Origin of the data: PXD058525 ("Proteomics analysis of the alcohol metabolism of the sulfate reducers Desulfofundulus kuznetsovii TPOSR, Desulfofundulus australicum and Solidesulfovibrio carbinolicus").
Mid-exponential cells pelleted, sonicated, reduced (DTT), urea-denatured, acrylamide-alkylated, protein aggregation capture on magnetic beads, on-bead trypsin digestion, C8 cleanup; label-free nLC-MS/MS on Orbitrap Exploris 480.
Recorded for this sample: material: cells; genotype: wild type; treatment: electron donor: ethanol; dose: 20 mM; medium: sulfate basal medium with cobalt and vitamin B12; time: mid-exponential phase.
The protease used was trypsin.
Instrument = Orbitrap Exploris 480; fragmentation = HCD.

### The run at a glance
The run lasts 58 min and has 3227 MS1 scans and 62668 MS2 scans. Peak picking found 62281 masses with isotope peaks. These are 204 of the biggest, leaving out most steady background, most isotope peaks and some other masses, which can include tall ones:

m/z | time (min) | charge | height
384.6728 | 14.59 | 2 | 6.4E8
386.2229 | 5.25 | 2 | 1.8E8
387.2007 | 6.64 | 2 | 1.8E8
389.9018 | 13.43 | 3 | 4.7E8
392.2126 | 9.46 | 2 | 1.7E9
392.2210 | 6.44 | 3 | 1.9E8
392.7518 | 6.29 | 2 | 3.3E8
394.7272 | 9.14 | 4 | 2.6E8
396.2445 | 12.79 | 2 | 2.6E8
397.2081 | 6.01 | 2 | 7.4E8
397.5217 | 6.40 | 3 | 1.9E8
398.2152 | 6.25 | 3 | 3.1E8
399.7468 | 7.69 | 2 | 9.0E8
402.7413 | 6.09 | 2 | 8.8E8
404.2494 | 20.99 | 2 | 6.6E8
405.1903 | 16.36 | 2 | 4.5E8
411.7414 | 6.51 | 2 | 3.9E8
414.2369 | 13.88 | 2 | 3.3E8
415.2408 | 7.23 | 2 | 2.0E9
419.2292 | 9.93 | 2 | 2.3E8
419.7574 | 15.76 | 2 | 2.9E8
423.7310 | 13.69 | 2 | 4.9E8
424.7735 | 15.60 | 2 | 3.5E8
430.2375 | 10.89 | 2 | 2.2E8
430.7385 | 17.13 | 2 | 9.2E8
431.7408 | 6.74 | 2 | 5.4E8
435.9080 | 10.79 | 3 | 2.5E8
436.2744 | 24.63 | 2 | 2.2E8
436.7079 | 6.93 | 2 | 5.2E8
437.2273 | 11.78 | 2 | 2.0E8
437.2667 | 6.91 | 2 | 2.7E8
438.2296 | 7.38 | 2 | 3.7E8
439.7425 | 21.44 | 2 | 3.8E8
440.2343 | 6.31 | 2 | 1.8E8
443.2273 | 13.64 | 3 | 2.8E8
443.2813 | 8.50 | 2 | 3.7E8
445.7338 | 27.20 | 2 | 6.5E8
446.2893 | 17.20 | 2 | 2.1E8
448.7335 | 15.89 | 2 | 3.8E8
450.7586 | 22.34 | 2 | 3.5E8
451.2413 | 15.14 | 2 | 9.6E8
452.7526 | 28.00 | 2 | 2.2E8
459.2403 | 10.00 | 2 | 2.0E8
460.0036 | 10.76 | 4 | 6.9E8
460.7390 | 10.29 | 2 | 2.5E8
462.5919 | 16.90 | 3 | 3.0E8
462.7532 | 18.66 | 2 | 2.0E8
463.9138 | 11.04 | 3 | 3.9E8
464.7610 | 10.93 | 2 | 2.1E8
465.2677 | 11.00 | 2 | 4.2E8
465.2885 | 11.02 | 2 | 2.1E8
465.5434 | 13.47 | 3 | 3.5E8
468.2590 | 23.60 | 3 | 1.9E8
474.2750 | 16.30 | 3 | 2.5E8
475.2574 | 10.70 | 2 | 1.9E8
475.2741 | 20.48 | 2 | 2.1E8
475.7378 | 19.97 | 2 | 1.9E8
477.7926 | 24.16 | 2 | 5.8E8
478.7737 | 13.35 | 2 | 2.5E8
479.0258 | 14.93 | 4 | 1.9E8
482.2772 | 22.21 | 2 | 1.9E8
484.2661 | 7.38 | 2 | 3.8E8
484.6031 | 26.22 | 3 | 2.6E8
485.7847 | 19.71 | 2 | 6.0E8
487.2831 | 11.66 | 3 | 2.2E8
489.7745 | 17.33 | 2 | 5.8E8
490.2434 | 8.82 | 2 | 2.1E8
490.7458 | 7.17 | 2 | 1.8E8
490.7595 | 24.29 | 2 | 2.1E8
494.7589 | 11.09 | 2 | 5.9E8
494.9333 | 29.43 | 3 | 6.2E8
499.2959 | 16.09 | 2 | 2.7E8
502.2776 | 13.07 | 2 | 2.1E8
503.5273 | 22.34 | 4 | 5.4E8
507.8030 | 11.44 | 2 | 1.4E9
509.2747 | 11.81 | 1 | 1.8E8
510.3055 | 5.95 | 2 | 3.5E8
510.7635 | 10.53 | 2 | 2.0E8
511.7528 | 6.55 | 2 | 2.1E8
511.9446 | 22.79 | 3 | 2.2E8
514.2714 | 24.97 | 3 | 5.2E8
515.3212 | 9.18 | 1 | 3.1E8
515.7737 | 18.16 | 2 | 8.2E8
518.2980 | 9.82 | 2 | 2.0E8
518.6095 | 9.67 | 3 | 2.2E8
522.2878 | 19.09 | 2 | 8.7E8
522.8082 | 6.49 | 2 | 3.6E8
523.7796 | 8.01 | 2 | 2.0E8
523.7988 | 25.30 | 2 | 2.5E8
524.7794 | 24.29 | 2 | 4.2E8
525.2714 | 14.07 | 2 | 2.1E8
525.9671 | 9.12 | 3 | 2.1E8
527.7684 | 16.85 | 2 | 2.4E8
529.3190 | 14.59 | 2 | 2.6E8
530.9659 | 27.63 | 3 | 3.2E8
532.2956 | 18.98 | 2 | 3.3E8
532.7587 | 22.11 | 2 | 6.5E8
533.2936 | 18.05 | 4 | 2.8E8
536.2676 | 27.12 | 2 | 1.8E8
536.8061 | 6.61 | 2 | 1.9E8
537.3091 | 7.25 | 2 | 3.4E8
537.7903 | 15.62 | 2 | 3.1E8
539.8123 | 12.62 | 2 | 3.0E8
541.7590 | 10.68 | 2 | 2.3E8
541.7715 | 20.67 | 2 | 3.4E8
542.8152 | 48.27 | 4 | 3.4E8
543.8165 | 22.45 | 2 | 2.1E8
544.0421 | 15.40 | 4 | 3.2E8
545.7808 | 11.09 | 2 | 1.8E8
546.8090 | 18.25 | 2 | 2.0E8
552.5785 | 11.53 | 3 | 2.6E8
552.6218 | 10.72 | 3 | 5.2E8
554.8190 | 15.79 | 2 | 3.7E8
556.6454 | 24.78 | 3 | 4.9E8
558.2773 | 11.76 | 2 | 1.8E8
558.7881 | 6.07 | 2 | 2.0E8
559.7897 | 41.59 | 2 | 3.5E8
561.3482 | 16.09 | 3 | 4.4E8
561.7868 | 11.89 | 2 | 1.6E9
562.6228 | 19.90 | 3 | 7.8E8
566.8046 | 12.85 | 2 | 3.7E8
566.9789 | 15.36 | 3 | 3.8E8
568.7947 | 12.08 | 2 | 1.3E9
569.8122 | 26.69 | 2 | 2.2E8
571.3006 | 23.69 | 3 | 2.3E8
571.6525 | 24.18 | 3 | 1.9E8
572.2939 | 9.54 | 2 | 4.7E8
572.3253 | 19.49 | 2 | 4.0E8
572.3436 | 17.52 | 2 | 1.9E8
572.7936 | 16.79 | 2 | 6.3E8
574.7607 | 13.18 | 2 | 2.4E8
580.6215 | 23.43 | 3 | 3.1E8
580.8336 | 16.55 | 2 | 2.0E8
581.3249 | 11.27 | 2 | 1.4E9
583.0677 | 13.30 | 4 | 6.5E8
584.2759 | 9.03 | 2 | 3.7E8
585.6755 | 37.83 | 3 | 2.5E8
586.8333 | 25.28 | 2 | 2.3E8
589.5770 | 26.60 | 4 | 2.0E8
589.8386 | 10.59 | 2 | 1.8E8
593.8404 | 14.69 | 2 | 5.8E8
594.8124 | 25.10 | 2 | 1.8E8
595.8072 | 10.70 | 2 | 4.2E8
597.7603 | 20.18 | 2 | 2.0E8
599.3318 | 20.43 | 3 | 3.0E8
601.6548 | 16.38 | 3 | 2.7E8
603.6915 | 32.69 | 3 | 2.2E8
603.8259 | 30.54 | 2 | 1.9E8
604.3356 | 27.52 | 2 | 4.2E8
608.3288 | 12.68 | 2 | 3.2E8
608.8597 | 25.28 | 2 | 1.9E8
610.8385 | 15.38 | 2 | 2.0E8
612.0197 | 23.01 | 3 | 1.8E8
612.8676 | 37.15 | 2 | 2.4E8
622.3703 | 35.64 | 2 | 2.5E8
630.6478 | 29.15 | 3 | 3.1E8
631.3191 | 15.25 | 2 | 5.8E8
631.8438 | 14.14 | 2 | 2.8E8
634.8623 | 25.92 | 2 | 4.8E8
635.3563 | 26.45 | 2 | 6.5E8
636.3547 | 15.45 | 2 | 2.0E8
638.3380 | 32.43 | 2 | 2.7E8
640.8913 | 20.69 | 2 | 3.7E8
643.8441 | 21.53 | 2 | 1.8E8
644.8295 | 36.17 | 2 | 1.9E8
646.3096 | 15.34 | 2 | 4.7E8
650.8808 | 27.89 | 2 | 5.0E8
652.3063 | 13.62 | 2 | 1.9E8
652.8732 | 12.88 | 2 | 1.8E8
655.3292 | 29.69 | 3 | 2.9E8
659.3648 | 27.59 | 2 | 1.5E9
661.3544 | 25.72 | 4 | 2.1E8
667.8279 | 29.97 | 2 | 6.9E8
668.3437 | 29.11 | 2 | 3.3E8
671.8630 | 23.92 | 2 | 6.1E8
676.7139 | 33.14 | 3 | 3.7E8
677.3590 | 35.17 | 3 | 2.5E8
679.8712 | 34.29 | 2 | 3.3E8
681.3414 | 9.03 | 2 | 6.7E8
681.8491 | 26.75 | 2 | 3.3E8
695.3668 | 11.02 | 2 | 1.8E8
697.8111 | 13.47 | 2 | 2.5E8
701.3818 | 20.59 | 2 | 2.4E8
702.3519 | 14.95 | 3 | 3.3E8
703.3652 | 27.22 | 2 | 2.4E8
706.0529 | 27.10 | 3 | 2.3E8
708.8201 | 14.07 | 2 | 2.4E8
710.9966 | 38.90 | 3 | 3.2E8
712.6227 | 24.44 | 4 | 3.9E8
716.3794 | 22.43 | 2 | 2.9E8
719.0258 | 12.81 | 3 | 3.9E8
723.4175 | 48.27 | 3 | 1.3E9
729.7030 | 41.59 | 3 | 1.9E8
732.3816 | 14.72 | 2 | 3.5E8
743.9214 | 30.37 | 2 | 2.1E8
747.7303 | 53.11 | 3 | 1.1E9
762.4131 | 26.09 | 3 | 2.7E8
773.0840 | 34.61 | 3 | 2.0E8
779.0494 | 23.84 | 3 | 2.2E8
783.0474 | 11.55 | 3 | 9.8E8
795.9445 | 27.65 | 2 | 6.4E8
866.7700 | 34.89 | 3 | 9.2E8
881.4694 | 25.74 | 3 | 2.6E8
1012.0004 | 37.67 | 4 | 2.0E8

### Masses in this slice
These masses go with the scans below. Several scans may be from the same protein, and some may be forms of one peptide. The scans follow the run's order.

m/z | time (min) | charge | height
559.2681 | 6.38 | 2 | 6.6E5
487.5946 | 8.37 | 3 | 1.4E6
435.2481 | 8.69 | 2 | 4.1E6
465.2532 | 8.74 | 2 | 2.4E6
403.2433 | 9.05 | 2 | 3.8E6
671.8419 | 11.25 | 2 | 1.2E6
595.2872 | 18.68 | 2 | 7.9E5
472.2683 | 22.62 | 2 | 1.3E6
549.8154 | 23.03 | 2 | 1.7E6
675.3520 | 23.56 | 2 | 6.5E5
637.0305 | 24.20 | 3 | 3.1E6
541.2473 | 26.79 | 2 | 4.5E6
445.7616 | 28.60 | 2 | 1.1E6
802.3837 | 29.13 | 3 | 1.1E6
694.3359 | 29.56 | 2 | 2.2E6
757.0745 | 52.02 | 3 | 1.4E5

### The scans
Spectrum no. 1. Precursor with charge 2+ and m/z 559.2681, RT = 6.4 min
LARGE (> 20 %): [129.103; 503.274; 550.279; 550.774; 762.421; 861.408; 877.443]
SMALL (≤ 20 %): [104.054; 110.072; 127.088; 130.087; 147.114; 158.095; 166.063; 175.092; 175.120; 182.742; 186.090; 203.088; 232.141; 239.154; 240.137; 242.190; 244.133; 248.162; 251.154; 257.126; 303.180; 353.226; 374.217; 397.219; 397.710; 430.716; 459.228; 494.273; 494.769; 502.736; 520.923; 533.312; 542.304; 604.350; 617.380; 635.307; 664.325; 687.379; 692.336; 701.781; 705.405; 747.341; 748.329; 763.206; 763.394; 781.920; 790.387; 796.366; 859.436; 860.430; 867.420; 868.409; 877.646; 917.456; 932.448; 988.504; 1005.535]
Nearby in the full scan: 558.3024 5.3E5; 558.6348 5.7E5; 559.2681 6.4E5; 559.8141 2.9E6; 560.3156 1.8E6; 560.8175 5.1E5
Annotation:
m/z 861.41: y9
m/z 175.12: y1
m/z 186.09: b2
m/z 158.10: a2
m/z 932.45: y10
m/z 257.13: b3
m/z 232.14: y2
Peptide matches:
1. NAAAGTAEAEGR	90%
Source protein: Thymidylate kinase (tmk, A0A4P6HQ21, Solidesulfovibrio carbinolicus)

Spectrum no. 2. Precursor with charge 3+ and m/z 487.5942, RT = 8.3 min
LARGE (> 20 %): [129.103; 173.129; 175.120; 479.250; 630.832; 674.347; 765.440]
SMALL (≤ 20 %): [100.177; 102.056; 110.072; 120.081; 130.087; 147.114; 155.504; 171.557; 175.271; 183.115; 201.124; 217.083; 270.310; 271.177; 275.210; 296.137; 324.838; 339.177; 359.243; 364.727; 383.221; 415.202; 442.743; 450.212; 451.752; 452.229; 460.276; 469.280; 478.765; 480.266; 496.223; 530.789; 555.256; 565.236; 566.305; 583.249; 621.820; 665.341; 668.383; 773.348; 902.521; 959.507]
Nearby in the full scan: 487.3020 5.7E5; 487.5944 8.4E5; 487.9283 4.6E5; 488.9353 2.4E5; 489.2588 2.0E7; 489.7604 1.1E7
Annotation:
m/z 765.44: y7
m/z 674.35: y13++
m/z 173.13: a2
m/z 175.12: y1
m/z 630.83: y12++
m/z 110.07: immonium H
m/z 566.31: y11++
m/z 201.12: b2
m/z 665.34: y13-H2O++
m/z 530.79: y10++
m/z 621.82: y12-H2O++
m/z 668.38: y6
m/z 959.51: y9
m/z 442.74: y8-H2O++
m/z 102.06: immonium E
m/z 296.14: TGH internal
m/z 451.75: y8++
m/z 383.22: y7++
m/z 217.08: SE internal
m/z 480.27: y9++
m/z 183.12: b2-H2O
Peptide matches:
1. LSEATGHPAATLHR	99%
Source protein: ATP-dependent RecD-like DNA helicase (C3Y92_11660, A0A4P6HP32, Solidesulfovibrio carbinolicus)

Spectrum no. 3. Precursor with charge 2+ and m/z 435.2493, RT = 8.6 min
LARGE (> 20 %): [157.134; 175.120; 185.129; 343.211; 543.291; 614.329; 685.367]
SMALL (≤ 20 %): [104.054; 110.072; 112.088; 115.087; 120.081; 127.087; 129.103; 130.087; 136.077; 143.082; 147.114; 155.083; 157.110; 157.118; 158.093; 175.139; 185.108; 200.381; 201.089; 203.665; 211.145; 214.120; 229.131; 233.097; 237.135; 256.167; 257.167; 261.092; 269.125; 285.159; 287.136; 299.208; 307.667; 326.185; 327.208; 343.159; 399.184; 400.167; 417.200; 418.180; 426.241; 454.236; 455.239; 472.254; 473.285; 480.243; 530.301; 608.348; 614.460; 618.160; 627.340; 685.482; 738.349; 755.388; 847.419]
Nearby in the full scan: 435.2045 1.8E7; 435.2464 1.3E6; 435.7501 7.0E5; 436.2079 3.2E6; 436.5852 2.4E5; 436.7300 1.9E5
Annotation:
m/z 685.37: y7
m/z 157.13: a2
m/z 614.33: y6
m/z 185.13: b2
m/z 175.12: y1
m/z 543.29: y5
m/z 343.21: y3
m/z 256.17: b3
m/z 472.25: y4
m/z 326.19: y3-NH3
m/z 115.09: AA-CO internal
m/z 143.08: AA internal
m/z 214.12: AAA internal
m/z 158.09: y1-NH3
m/z 157.11: y1-H2O
m/z 299.21: a4
m/z 201.09: AE internal
m/z 327.21: b4
m/z 112.09: immonium R-NH3
m/z 307.67: y6++
m/z 229.13: y2-NH3
m/z 426.24: p-H2O++
Peptide matches:
1. ALAAAEPAR	99%
Source protein: Thymidylate kinase (tmk, A0A4P6HQ21, Solidesulfovibrio carbinolicus)

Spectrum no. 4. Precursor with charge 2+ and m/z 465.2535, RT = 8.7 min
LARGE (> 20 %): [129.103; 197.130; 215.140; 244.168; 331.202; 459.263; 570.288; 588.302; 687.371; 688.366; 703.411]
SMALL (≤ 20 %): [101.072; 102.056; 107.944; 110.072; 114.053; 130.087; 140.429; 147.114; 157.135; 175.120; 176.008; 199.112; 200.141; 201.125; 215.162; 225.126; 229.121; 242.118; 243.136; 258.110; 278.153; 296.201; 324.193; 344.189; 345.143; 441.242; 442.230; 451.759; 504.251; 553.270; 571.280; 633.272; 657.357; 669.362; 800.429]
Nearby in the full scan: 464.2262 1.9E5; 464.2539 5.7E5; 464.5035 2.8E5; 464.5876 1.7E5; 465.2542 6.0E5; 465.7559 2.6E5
Annotation:
m/z 588.30: y5
m/z 687.37: y6
m/z 215.14: a2
m/z 244.17: y2
m/z 129.10: y1-H2O
m/z 570.29: y5-H2O
m/z 331.20: y3
m/z 459.26: y4
m/z 102.06: a1
m/z 442.23: y4-NH3
m/z 243.14: b2
m/z 147.11: y1
m/z 225.13: b2-H2O
m/z 344.19: y6++
m/z 229.12: VE internal
m/z 324.19: b3-H2O
m/z 201.13: VE-CO internal
m/z 101.07: immonium Q
m/z 571.28: y5-NH3
m/z 669.36: y6-H2O
m/z 441.24: y4-H2O
m/z 130.09: y1-NH3
m/z 258.11: EQ internal
m/z 345.14: EQS internal
Peptide matches:
1. ELVEQSPK	99%
Source protein: 23S rRNA (Guanosine(2251)-2'-O)-methyltransferase RlmB (C3Y92_03130, A0A4P6HQK9, Solidesulfovibrio carbinolicus)

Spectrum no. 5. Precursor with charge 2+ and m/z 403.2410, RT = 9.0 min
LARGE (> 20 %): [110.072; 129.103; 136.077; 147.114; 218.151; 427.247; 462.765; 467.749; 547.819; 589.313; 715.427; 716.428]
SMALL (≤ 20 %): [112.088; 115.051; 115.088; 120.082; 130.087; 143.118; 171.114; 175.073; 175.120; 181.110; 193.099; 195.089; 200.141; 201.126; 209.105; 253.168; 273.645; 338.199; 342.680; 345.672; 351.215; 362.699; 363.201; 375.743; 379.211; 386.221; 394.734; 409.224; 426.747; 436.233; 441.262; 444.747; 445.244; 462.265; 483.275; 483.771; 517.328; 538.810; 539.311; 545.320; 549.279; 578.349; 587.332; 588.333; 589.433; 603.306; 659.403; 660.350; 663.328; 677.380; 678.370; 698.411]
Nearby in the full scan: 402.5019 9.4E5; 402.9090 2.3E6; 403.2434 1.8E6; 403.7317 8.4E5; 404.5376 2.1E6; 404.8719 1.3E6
Annotation: nothing assigned
Peptide matches: none found

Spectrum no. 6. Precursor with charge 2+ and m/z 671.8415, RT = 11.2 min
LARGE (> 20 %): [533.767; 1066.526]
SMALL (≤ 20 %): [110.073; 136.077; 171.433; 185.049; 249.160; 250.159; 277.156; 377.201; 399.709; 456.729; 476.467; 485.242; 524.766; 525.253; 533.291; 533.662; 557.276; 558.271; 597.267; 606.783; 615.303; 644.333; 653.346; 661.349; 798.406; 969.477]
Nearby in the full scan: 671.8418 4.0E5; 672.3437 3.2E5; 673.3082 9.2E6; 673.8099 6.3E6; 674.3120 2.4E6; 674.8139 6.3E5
Annotation:
m/z 533.77: y10++
m/z 1066.53: y10
m/z 525.25: y10-NH3++
m/z 615.30: y11++
m/z 249.16: a2
m/z 136.08: immonium Y
m/z 533.29: y5
m/z 661.35: y6
m/z 969.48: y9
m/z 485.24: y9++
m/z 798.41: y7
m/z 456.73: y8++
m/z 399.71: y7++
m/z 606.78: y11-NH3++
m/z 277.16: b2
m/z 110.07: immonium H
m/z 377.20: y3
Peptide matches:
1. LYPGNHQGVMAR	99%
Source protein: 23S rRNA (Guanosine(2251)-2'-O)-methyltransferase RlmB (C3Y92_03130, A0A4P6HQK9, Solidesulfovibrio carbinolicus)

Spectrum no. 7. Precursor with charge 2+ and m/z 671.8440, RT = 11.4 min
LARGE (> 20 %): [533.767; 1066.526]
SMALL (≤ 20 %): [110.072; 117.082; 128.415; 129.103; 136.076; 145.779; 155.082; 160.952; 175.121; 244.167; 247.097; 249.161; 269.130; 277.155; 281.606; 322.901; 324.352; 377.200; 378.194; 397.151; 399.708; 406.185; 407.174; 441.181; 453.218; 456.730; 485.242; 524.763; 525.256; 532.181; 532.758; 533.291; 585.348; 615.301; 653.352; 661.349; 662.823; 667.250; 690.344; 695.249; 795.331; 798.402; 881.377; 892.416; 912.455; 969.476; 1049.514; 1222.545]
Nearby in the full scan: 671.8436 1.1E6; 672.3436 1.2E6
Same precursor as scan 6 and at about the same time. Shared peaks include that scan's y7, y7++, y8++, y9, y9++, y10, y10++ and y11++.
Annotation:
m/z 533.77: y10++
m/z 1066.53: y10
m/z 136.08: immonium Y
m/z 525.26: y10-NH3++
m/z 249.16: a2
m/z 615.30: y11++
m/z 533.29: y5
m/z 661.35: y6
m/z 110.07: immonium H
m/z 798.40: y7
m/z 969.48: y9
m/z 485.24: y9++
m/z 175.12: y1
m/z 456.73: y8++
m/z 406.19: PGNH internal
m/z 377.20: y3
m/z 277.16: b2
m/z 912.46: y8
m/z 1049.51: y10-NH3
m/z 399.71: y7++
m/z 155.08: PG internal
Peptide matches:
1. LYPGNHQGVMAR	99%
Source protein: 23S rRNA (Guanosine(2251)-2'-O)-methyltransferase RlmB (C3Y92_03130, A0A4P6HQK9, Solidesulfovibrio carbinolicus)

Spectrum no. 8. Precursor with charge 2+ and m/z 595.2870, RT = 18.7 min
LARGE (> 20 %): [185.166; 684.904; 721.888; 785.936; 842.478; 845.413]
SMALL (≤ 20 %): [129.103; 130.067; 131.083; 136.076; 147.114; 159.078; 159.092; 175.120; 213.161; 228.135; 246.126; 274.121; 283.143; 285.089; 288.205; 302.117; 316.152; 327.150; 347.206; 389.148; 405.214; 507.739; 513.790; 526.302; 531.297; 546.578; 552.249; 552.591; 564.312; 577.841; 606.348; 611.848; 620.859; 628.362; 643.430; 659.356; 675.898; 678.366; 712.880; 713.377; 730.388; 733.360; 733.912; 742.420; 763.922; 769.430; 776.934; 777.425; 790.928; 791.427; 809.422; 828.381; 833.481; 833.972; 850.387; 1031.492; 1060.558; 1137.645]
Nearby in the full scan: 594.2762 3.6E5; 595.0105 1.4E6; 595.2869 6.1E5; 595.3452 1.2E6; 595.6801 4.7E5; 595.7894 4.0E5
Annotation:
m/z 845.41: y7
m/z 159.09: immonium W
m/z 730.39: y6
m/z 175.12: y1
m/z 659.36: y5
m/z 531.30: y4
m/z 1031.49: y8
m/z 507.74: y8-NH3++
m/z 288.21: y2
m/z 159.08: b2
m/z 131.08: a2
m/z 389.15: SWD internal
m/z 327.15: b3-H2O
m/z 828.38: y7-NH3
Peptide matches:
1. ASWDAQNEIR	99%
Source protein: ATP-dependent RecD-like DNA helicase (C3Y92_11660, A0A4P6HP32, Solidesulfovibrio carbinolicus)

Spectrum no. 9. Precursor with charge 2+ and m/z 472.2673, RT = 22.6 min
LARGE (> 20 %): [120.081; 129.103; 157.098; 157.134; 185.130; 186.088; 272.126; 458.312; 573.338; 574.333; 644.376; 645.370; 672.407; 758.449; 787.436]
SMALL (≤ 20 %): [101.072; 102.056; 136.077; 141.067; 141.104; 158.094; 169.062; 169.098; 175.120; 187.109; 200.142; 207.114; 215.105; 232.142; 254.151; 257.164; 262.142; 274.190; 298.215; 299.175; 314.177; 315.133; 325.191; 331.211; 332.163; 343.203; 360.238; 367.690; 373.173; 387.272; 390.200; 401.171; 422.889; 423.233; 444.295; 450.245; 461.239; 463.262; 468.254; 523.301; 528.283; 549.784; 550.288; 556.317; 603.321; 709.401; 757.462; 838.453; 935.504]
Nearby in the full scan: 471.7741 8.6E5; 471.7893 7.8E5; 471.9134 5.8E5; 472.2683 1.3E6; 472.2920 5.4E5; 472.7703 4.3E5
Annotation:
m/z 573.34: y5
m/z 129.10: a2
m/z 787.44: y7
m/z 272.13: b3
m/z 458.31: y4
m/z 157.10: b2
m/z 672.41: y6
m/z 175.12: y1
m/z 463.26: p-H2O++
m/z 158.09: y1-NH3
m/z 401.17: DVDA internal
m/z 274.19: y2
m/z 257.16: y2-NH3
m/z 556.32: y5-NH3
m/z 387.27: y3
Peptide matches:
1. GVDVDAIVR	99%
Source protein: 23S rRNA (Guanosine(2251)-2'-O)-methyltransferase RlmB (C3Y92_03130, A0A4P6HQK9, Solidesulfovibrio carbinolicus)
Probable second peptide in the scan: ALLALAQDK (2+), giving b2 185.13, y2 262.14, b3 298.22, y3 390.20, y4 461.24, y7 758.45

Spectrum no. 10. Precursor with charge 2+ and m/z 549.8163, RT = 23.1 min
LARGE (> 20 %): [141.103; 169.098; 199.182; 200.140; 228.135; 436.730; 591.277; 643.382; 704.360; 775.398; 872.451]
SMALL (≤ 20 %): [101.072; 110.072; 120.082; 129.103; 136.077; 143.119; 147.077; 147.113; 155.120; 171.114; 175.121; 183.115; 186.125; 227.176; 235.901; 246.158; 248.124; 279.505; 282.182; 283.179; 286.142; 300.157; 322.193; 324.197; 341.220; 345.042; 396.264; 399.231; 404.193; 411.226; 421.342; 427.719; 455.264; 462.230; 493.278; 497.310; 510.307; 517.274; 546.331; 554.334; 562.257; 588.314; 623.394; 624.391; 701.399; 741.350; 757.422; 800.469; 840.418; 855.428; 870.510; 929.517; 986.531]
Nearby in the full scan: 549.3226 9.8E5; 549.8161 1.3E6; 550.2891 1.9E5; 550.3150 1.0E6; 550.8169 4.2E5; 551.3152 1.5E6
Annotation:
m/z 436.73: y8++
m/z 872.45: y8
m/z 704.36: y6
m/z 775.40: y7
m/z 169.10: PA internal
m/z 199.18: a2
m/z 591.28: y5
m/z 141.10: PA-CO internal
m/z 462.23: y4
m/z 246.16: y2
m/z 282.18: LPA internal
m/z 227.18: b2
m/z 175.12: y1
m/z 411.23: PALE internal
m/z 855.43: y8-NH3
m/z 427.72: y8-H2O++
Peptide matches:
1. LLPALESEAR	99%
Source protein: ATP-dependent RecD-like DNA helicase (C3Y92_11660, A0A4P6HP32, Solidesulfovibrio carbinolicus)
Probable second peptide in the scan: NILNPGKITGA (2+), giving y2 147.08, b2 228.14, y3 248.12, b3 341.22, b4 455.26, y6 546.33, y7 643.38, y8 757.42, y9 870.51

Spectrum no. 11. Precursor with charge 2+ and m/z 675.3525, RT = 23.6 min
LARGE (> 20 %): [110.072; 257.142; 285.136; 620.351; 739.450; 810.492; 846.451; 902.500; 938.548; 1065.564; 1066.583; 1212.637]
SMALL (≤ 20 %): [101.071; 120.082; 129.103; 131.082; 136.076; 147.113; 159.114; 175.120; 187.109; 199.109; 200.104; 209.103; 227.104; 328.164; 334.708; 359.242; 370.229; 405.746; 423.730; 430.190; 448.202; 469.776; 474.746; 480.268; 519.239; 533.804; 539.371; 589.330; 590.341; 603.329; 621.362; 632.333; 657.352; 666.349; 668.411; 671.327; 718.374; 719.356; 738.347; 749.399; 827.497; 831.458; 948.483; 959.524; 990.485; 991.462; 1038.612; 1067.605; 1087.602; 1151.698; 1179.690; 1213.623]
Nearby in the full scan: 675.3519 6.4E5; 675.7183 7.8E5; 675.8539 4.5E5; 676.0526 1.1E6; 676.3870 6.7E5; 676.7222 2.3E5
Annotation:
m/z 1065.56: y9
m/z 110.07: immonium H
m/z 285.14: b2
m/z 1212.64: y10
m/z 257.14: a2
m/z 902.50: y8
m/z 430.19: b3-H2O
m/z 831.46: y7
m/z 718.37: y6
m/z 666.35: p-H2O++
m/z 175.12: y1
m/z 632.33: b5
m/z 589.33: y5
m/z 448.20: b3
m/z 519.24: b4
m/z 136.08: immonium Y
m/z 120.08: immonium F
m/z 991.46: b8
m/z 359.24: y3
Peptide matches:
1. HFYALETEIAR	99%
Source protein: ATP-dependent RecD-like DNA helicase (C3Y92_11660, A0A4P6HP32, Solidesulfovibrio carbinolicus)
Probable second peptide in the scan: RLVGLEAAQQLPEPYRGK (3+), giving y1 147.11, b5 539.37, y5 620.35, b6 668.41, b7 739.45, y6 749.40, b8 810.49, y7 846.45, b9 938.55, y9 1087.60, b11 1179.69

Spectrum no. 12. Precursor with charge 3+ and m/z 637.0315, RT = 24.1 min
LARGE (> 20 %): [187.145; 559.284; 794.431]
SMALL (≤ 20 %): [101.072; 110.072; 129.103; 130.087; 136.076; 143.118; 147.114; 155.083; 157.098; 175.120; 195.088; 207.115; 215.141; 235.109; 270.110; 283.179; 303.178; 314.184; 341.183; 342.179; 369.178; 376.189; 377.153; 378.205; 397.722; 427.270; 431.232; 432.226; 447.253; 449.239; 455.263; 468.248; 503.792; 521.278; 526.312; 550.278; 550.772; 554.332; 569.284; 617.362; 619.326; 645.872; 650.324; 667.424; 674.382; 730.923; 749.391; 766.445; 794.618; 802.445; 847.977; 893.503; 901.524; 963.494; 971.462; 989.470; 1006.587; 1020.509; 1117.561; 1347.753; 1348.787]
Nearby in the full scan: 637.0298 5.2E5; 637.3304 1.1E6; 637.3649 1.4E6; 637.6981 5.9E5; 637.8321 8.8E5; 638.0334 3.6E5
Annotation:
m/z 794.43: y7
m/z 187.15: a2
m/z 674.38: y14++
m/z 730.92: y15++
m/z 215.14: b2
m/z 847.98: y17++
m/z 136.08: immonium Y
m/z 766.45: y16++
m/z 1006.59: y9
m/z 893.50: y8
m/z 378.21: b3
m/z 235.11: YA internal
m/z 645.87: y13++
m/z 449.24: b4
m/z 397.72: y7++
m/z 207.12: YA-CO internal
m/z 569.28: y5
m/z 303.18: y3
m/z 431.23: b4-H2O
m/z 617.36: y12++
m/z 503.79: y9++
m/z 175.12: y1
m/z 447.25: y8++
m/z 1347.75: y14
m/z 432.23: y4
m/z 110.07: immonium H
Peptide matches:
1. TLYALGGGGILVPKHEGAR	99%
Source protein: 23S rRNA (Guanosine(2251)-2'-O)-methyltransferase RlmB (C3Y92_03130, A0A4P6HQK9, Solidesulfovibrio carbinolicus)

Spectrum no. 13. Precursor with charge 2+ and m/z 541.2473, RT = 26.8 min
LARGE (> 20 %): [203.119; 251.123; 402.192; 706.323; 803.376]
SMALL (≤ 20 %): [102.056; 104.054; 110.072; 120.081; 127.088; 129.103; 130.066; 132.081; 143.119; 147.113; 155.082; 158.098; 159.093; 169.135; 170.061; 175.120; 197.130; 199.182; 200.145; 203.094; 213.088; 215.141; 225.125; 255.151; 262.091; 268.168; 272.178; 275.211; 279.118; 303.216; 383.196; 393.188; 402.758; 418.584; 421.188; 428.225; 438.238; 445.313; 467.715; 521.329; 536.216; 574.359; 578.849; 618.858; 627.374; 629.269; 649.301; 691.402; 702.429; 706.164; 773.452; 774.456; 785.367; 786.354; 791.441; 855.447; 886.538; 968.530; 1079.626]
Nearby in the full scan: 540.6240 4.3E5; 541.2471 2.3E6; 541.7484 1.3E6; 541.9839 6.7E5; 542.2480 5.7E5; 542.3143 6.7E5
Annotation:
m/z 402.19: y7++
m/z 803.38: y7
m/z 706.32: y6
m/z 251.12: a2
m/z 175.12: y1
m/z 536.22: y4
m/z 649.30: y5
m/z 120.08: immonium F
m/z 421.19: y3
m/z 155.08: PG internal
m/z 383.20: PGLD internal
m/z 279.12: b2
m/z 786.35: y7-NH3
m/z 127.09: PG-CO internal
m/z 104.05: immonium M
m/z 268.17: PGL internal
m/z 785.37: y7-H2O
m/z 467.72: y8++
m/z 393.19: y7-H2O++
Peptide matches:
1. FMPGLDMDR	99%
Source protein: 23S rRNA (Guanosine(2251)-2'-O)-methyltransferase RlmB (C3Y92_03130, A0A4P6HQK9, Solidesulfovibrio carbinolicus)

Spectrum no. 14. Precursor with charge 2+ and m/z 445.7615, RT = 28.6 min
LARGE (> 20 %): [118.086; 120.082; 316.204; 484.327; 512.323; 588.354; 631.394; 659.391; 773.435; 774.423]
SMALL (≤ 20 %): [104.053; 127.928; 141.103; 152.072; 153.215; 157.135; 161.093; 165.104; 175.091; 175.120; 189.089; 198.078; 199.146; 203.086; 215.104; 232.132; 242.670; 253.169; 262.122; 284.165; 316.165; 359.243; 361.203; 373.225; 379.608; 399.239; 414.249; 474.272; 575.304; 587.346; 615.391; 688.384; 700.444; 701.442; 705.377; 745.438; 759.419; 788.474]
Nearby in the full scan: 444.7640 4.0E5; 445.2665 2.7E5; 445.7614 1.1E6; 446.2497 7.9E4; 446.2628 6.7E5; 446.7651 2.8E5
Annotation:
m/z 120.08: immonium F
m/z 659.39: b5
m/z 512.32: b4
m/z 773.44: b6
m/z 118.09: y1
m/z 631.39: a5
m/z 484.33: a4
m/z 399.24: b3
m/z 745.44: a6
m/z 232.13: y2
m/z 215.10: y2-NH3
m/z 474.27: y4-H2O
m/z 759.42: y6-H2O
m/z 253.17: b2-NH3
m/z 262.12: FN internal
Peptide matches:
1. LRELFNV	95%
Source protein: ATP-dependent RecD-like DNA helicase (C3Y92_11660, A0A4P6HP32, Solidesulfovibrio carbinolicus)

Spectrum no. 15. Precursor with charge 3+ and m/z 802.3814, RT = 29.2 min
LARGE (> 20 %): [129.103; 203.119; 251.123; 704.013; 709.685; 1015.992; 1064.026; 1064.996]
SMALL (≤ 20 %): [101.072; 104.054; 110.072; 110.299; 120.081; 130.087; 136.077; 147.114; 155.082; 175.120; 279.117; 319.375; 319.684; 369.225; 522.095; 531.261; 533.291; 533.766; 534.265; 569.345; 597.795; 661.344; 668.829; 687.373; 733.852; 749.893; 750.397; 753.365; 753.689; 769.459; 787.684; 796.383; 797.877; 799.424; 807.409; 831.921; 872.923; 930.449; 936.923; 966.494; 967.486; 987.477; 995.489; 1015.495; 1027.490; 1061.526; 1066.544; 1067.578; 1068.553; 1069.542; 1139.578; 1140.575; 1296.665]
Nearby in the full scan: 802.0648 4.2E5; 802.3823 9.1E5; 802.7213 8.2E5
Compared with scan 7, the neutral mass is about 1062.45 Da heavier. Shared peaks include that scan's y1, y5, y6, y10 and y10++.
Annotation:
m/z 1064.03: y19++
m/z 709.69: y19+++
m/z 251.12: a2
m/z 1015.99: y18++ iso1
m/z 120.08: immonium F
m/z 110.07: immonium H
m/z 1015.50: y18++
m/z 872.92: y15++
m/z 136.08: immonium Y
m/z 533.29: y5
m/z 930.45: y16++
m/z 796.38: p-H2O+++
m/z 175.12: y1
m/z 750.40: y13++ iso1
m/z 661.34: y6
m/z 749.89: y13++
m/z 533.77: y10++
m/z 936.92: b16++
m/z 1066.54: y10
m/z 807.41: y14++
m/z 753.37: y20+++
m/z 104.05: immonium M
m/z 279.12: b2
m/z 101.07: immonium Q
Peptide matches:
1. FMPGLDMDRLYPGNHQGVMAR	90%
Source protein: 23S rRNA (Guanosine(2251)-2'-O)-methyltransferase RlmB (C3Y92_03130, A0A4P6HQK9, Solidesulfovibrio carbinolicus)

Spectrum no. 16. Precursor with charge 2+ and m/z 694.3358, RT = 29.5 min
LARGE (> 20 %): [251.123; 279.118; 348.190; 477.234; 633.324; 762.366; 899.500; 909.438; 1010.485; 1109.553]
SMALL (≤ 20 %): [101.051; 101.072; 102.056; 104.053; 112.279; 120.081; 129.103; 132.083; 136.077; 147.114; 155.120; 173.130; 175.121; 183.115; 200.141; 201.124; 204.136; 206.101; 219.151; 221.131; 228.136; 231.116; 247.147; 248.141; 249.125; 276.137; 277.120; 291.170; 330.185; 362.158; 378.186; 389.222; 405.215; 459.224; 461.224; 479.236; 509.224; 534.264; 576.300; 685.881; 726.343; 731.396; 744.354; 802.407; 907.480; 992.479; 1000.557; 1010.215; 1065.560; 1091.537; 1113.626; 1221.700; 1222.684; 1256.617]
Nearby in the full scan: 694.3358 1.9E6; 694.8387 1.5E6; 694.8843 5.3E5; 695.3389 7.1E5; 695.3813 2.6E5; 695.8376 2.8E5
Annotation:
m/z 251.12: a2
m/z 1010.49: y10
m/z 279.12: b2
m/z 1109.55: y11
m/z 909.44: y9
m/z 633.32: y7
m/z 762.37: y8
m/z 477.23: y5
m/z 348.19: y4
m/z 104.05: immonium M
m/z 129.10: y1-H2O
m/z 120.08: immonium F
m/z 378.19: b3
m/z 201.12: VT internal
m/z 744.35: y8-H2O
m/z 1256.62: y12
m/z 479.24: b4
m/z 219.15: FV-CO internal
m/z 461.22: b4-H2O
m/z 992.48: y10-H2O
m/z 249.13: TF internal
m/z 459.22: y5-H2O
m/z 173.13: VT-CO internal
m/z 576.30: y6
m/z 1091.54: y11-H2O
m/z 204.14: y2
m/z 221.13: TF-CO internal
m/z 247.15: FV internal
m/z 291.17: y3
m/z 183.12: VT-H2O internal
m/z 102.06: immonium E
m/z 147.11: y1
m/z 277.12: FE internal
m/z 231.12: TF-H2O internal
Peptide matches:
1. MFVTFEGVEGSGK	99%
Source protein: Thymidylate kinase (tmk, A0A4P6HQ21, Solidesulfovibrio carbinolicus)

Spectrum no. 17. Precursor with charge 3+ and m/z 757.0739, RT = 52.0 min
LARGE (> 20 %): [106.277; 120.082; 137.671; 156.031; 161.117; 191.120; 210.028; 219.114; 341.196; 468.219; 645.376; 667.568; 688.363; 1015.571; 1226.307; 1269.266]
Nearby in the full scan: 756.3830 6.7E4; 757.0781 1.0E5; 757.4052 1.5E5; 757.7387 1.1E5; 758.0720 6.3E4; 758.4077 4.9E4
Annotation:
m/z 645.38: y6
m/z 191.12: a2
m/z 120.08: immonium F
m/z 219.11: b2
m/z 1015.57: y10
m/z 688.36: b7
Peptide matches:
1. FAVIDAAPSPDAVAEAVWGVVGK	60%
Source protein: Thymidylate kinase (tmk, A0A4P6HQ21, Solidesulfovibrio carbinolicus), if the peptide is right

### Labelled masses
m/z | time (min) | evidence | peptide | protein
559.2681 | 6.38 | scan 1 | NAAAGTAEAEGR | tmk
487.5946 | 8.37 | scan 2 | LSEATGHPAATLHR | ATP-dependent RecD-like DNA helicase (A0A4P6HP32)
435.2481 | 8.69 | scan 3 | ALAAAEPAR | tmk
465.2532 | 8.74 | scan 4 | ELVEQSPK | 23S rRNA (Guanosine(2251)-2'-O)-methyltransferase RlmB (A0A4P6HQK9)
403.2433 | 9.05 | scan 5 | not assigned | -
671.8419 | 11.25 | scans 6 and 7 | LYPGNHQGVMAR | 23S rRNA (Guanosine(2251)-2'-O)-methyltransferase RlmB (A0A4P6HQK9)
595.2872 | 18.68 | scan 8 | ASWDAQNEIR | ATP-dependent RecD-like DNA helicase (A0A4P6HP32)
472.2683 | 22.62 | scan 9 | GVDVDAIVR | 23S rRNA (Guanosine(2251)-2'-O)-methyltransferase RlmB (A0A4P6HQK9)
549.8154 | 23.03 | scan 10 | LLPALESEAR | ATP-dependent RecD-like DNA helicase (A0A4P6HP32)
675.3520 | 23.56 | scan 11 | HFYALETEIAR | ATP-dependent RecD-like DNA helicase (A0A4P6HP32)
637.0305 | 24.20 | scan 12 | TLYALGGGGILVPKHEGAR | 23S rRNA (Guanosine(2251)-2'-O)-methyltransferase RlmB (A0A4P6HQK9)
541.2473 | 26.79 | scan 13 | FMPGLDMDR | 23S rRNA (Guanosine(2251)-2'-O)-methyltransferase RlmB (A0A4P6HQK9)
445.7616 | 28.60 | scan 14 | LRELFNV | ATP-dependent RecD-like DNA helicase (A0A4P6HP32)
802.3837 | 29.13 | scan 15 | FMPGLDMDRLYPGNHQGVMAR | 23S rRNA (Guanosine(2251)-2'-O)-methyltransferase RlmB (A0A4P6HQK9)
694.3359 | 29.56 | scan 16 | MFVTFEGVEGSGK | tmk
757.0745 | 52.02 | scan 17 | FAVIDAAPSPDAVAEAVWGVVGK (uncertain) | tmk, if the peptide is right

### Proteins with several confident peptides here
- Scans 1, 3 and 16: 3 peptides of Thymidylate kinase (tmk, A0A4P6HQ21, Solidesulfovibrio carbinolicus). These scans cover residues 1-13, 147-158 and 176-184 of its 209 residues. Scan 17 may belong here too.
- Scans 2, 8, 10, 11 and 14: 5 peptides of ATP-dependent RecD-like DNA helicase (C3Y92_11660, A0A4P6HP32, Solidesulfovibrio carbinolicus). These scans cover residues 137-146, 284-294, 314-323, 384-397 and 718-724 of its 724 residues.
- Scans 4, 6, 7, 9, 12, 13 and 15: 6 peptides of 23S rRNA (Guanosine(2251)-2'-O)-methyltransferase RlmB (C3Y92_03130, A0A4P6HQK9, Solidesulfovibrio carbinolicus). These scans cover residues 9-16, 29-37, 48-68 and 110-128 of its 243 residues.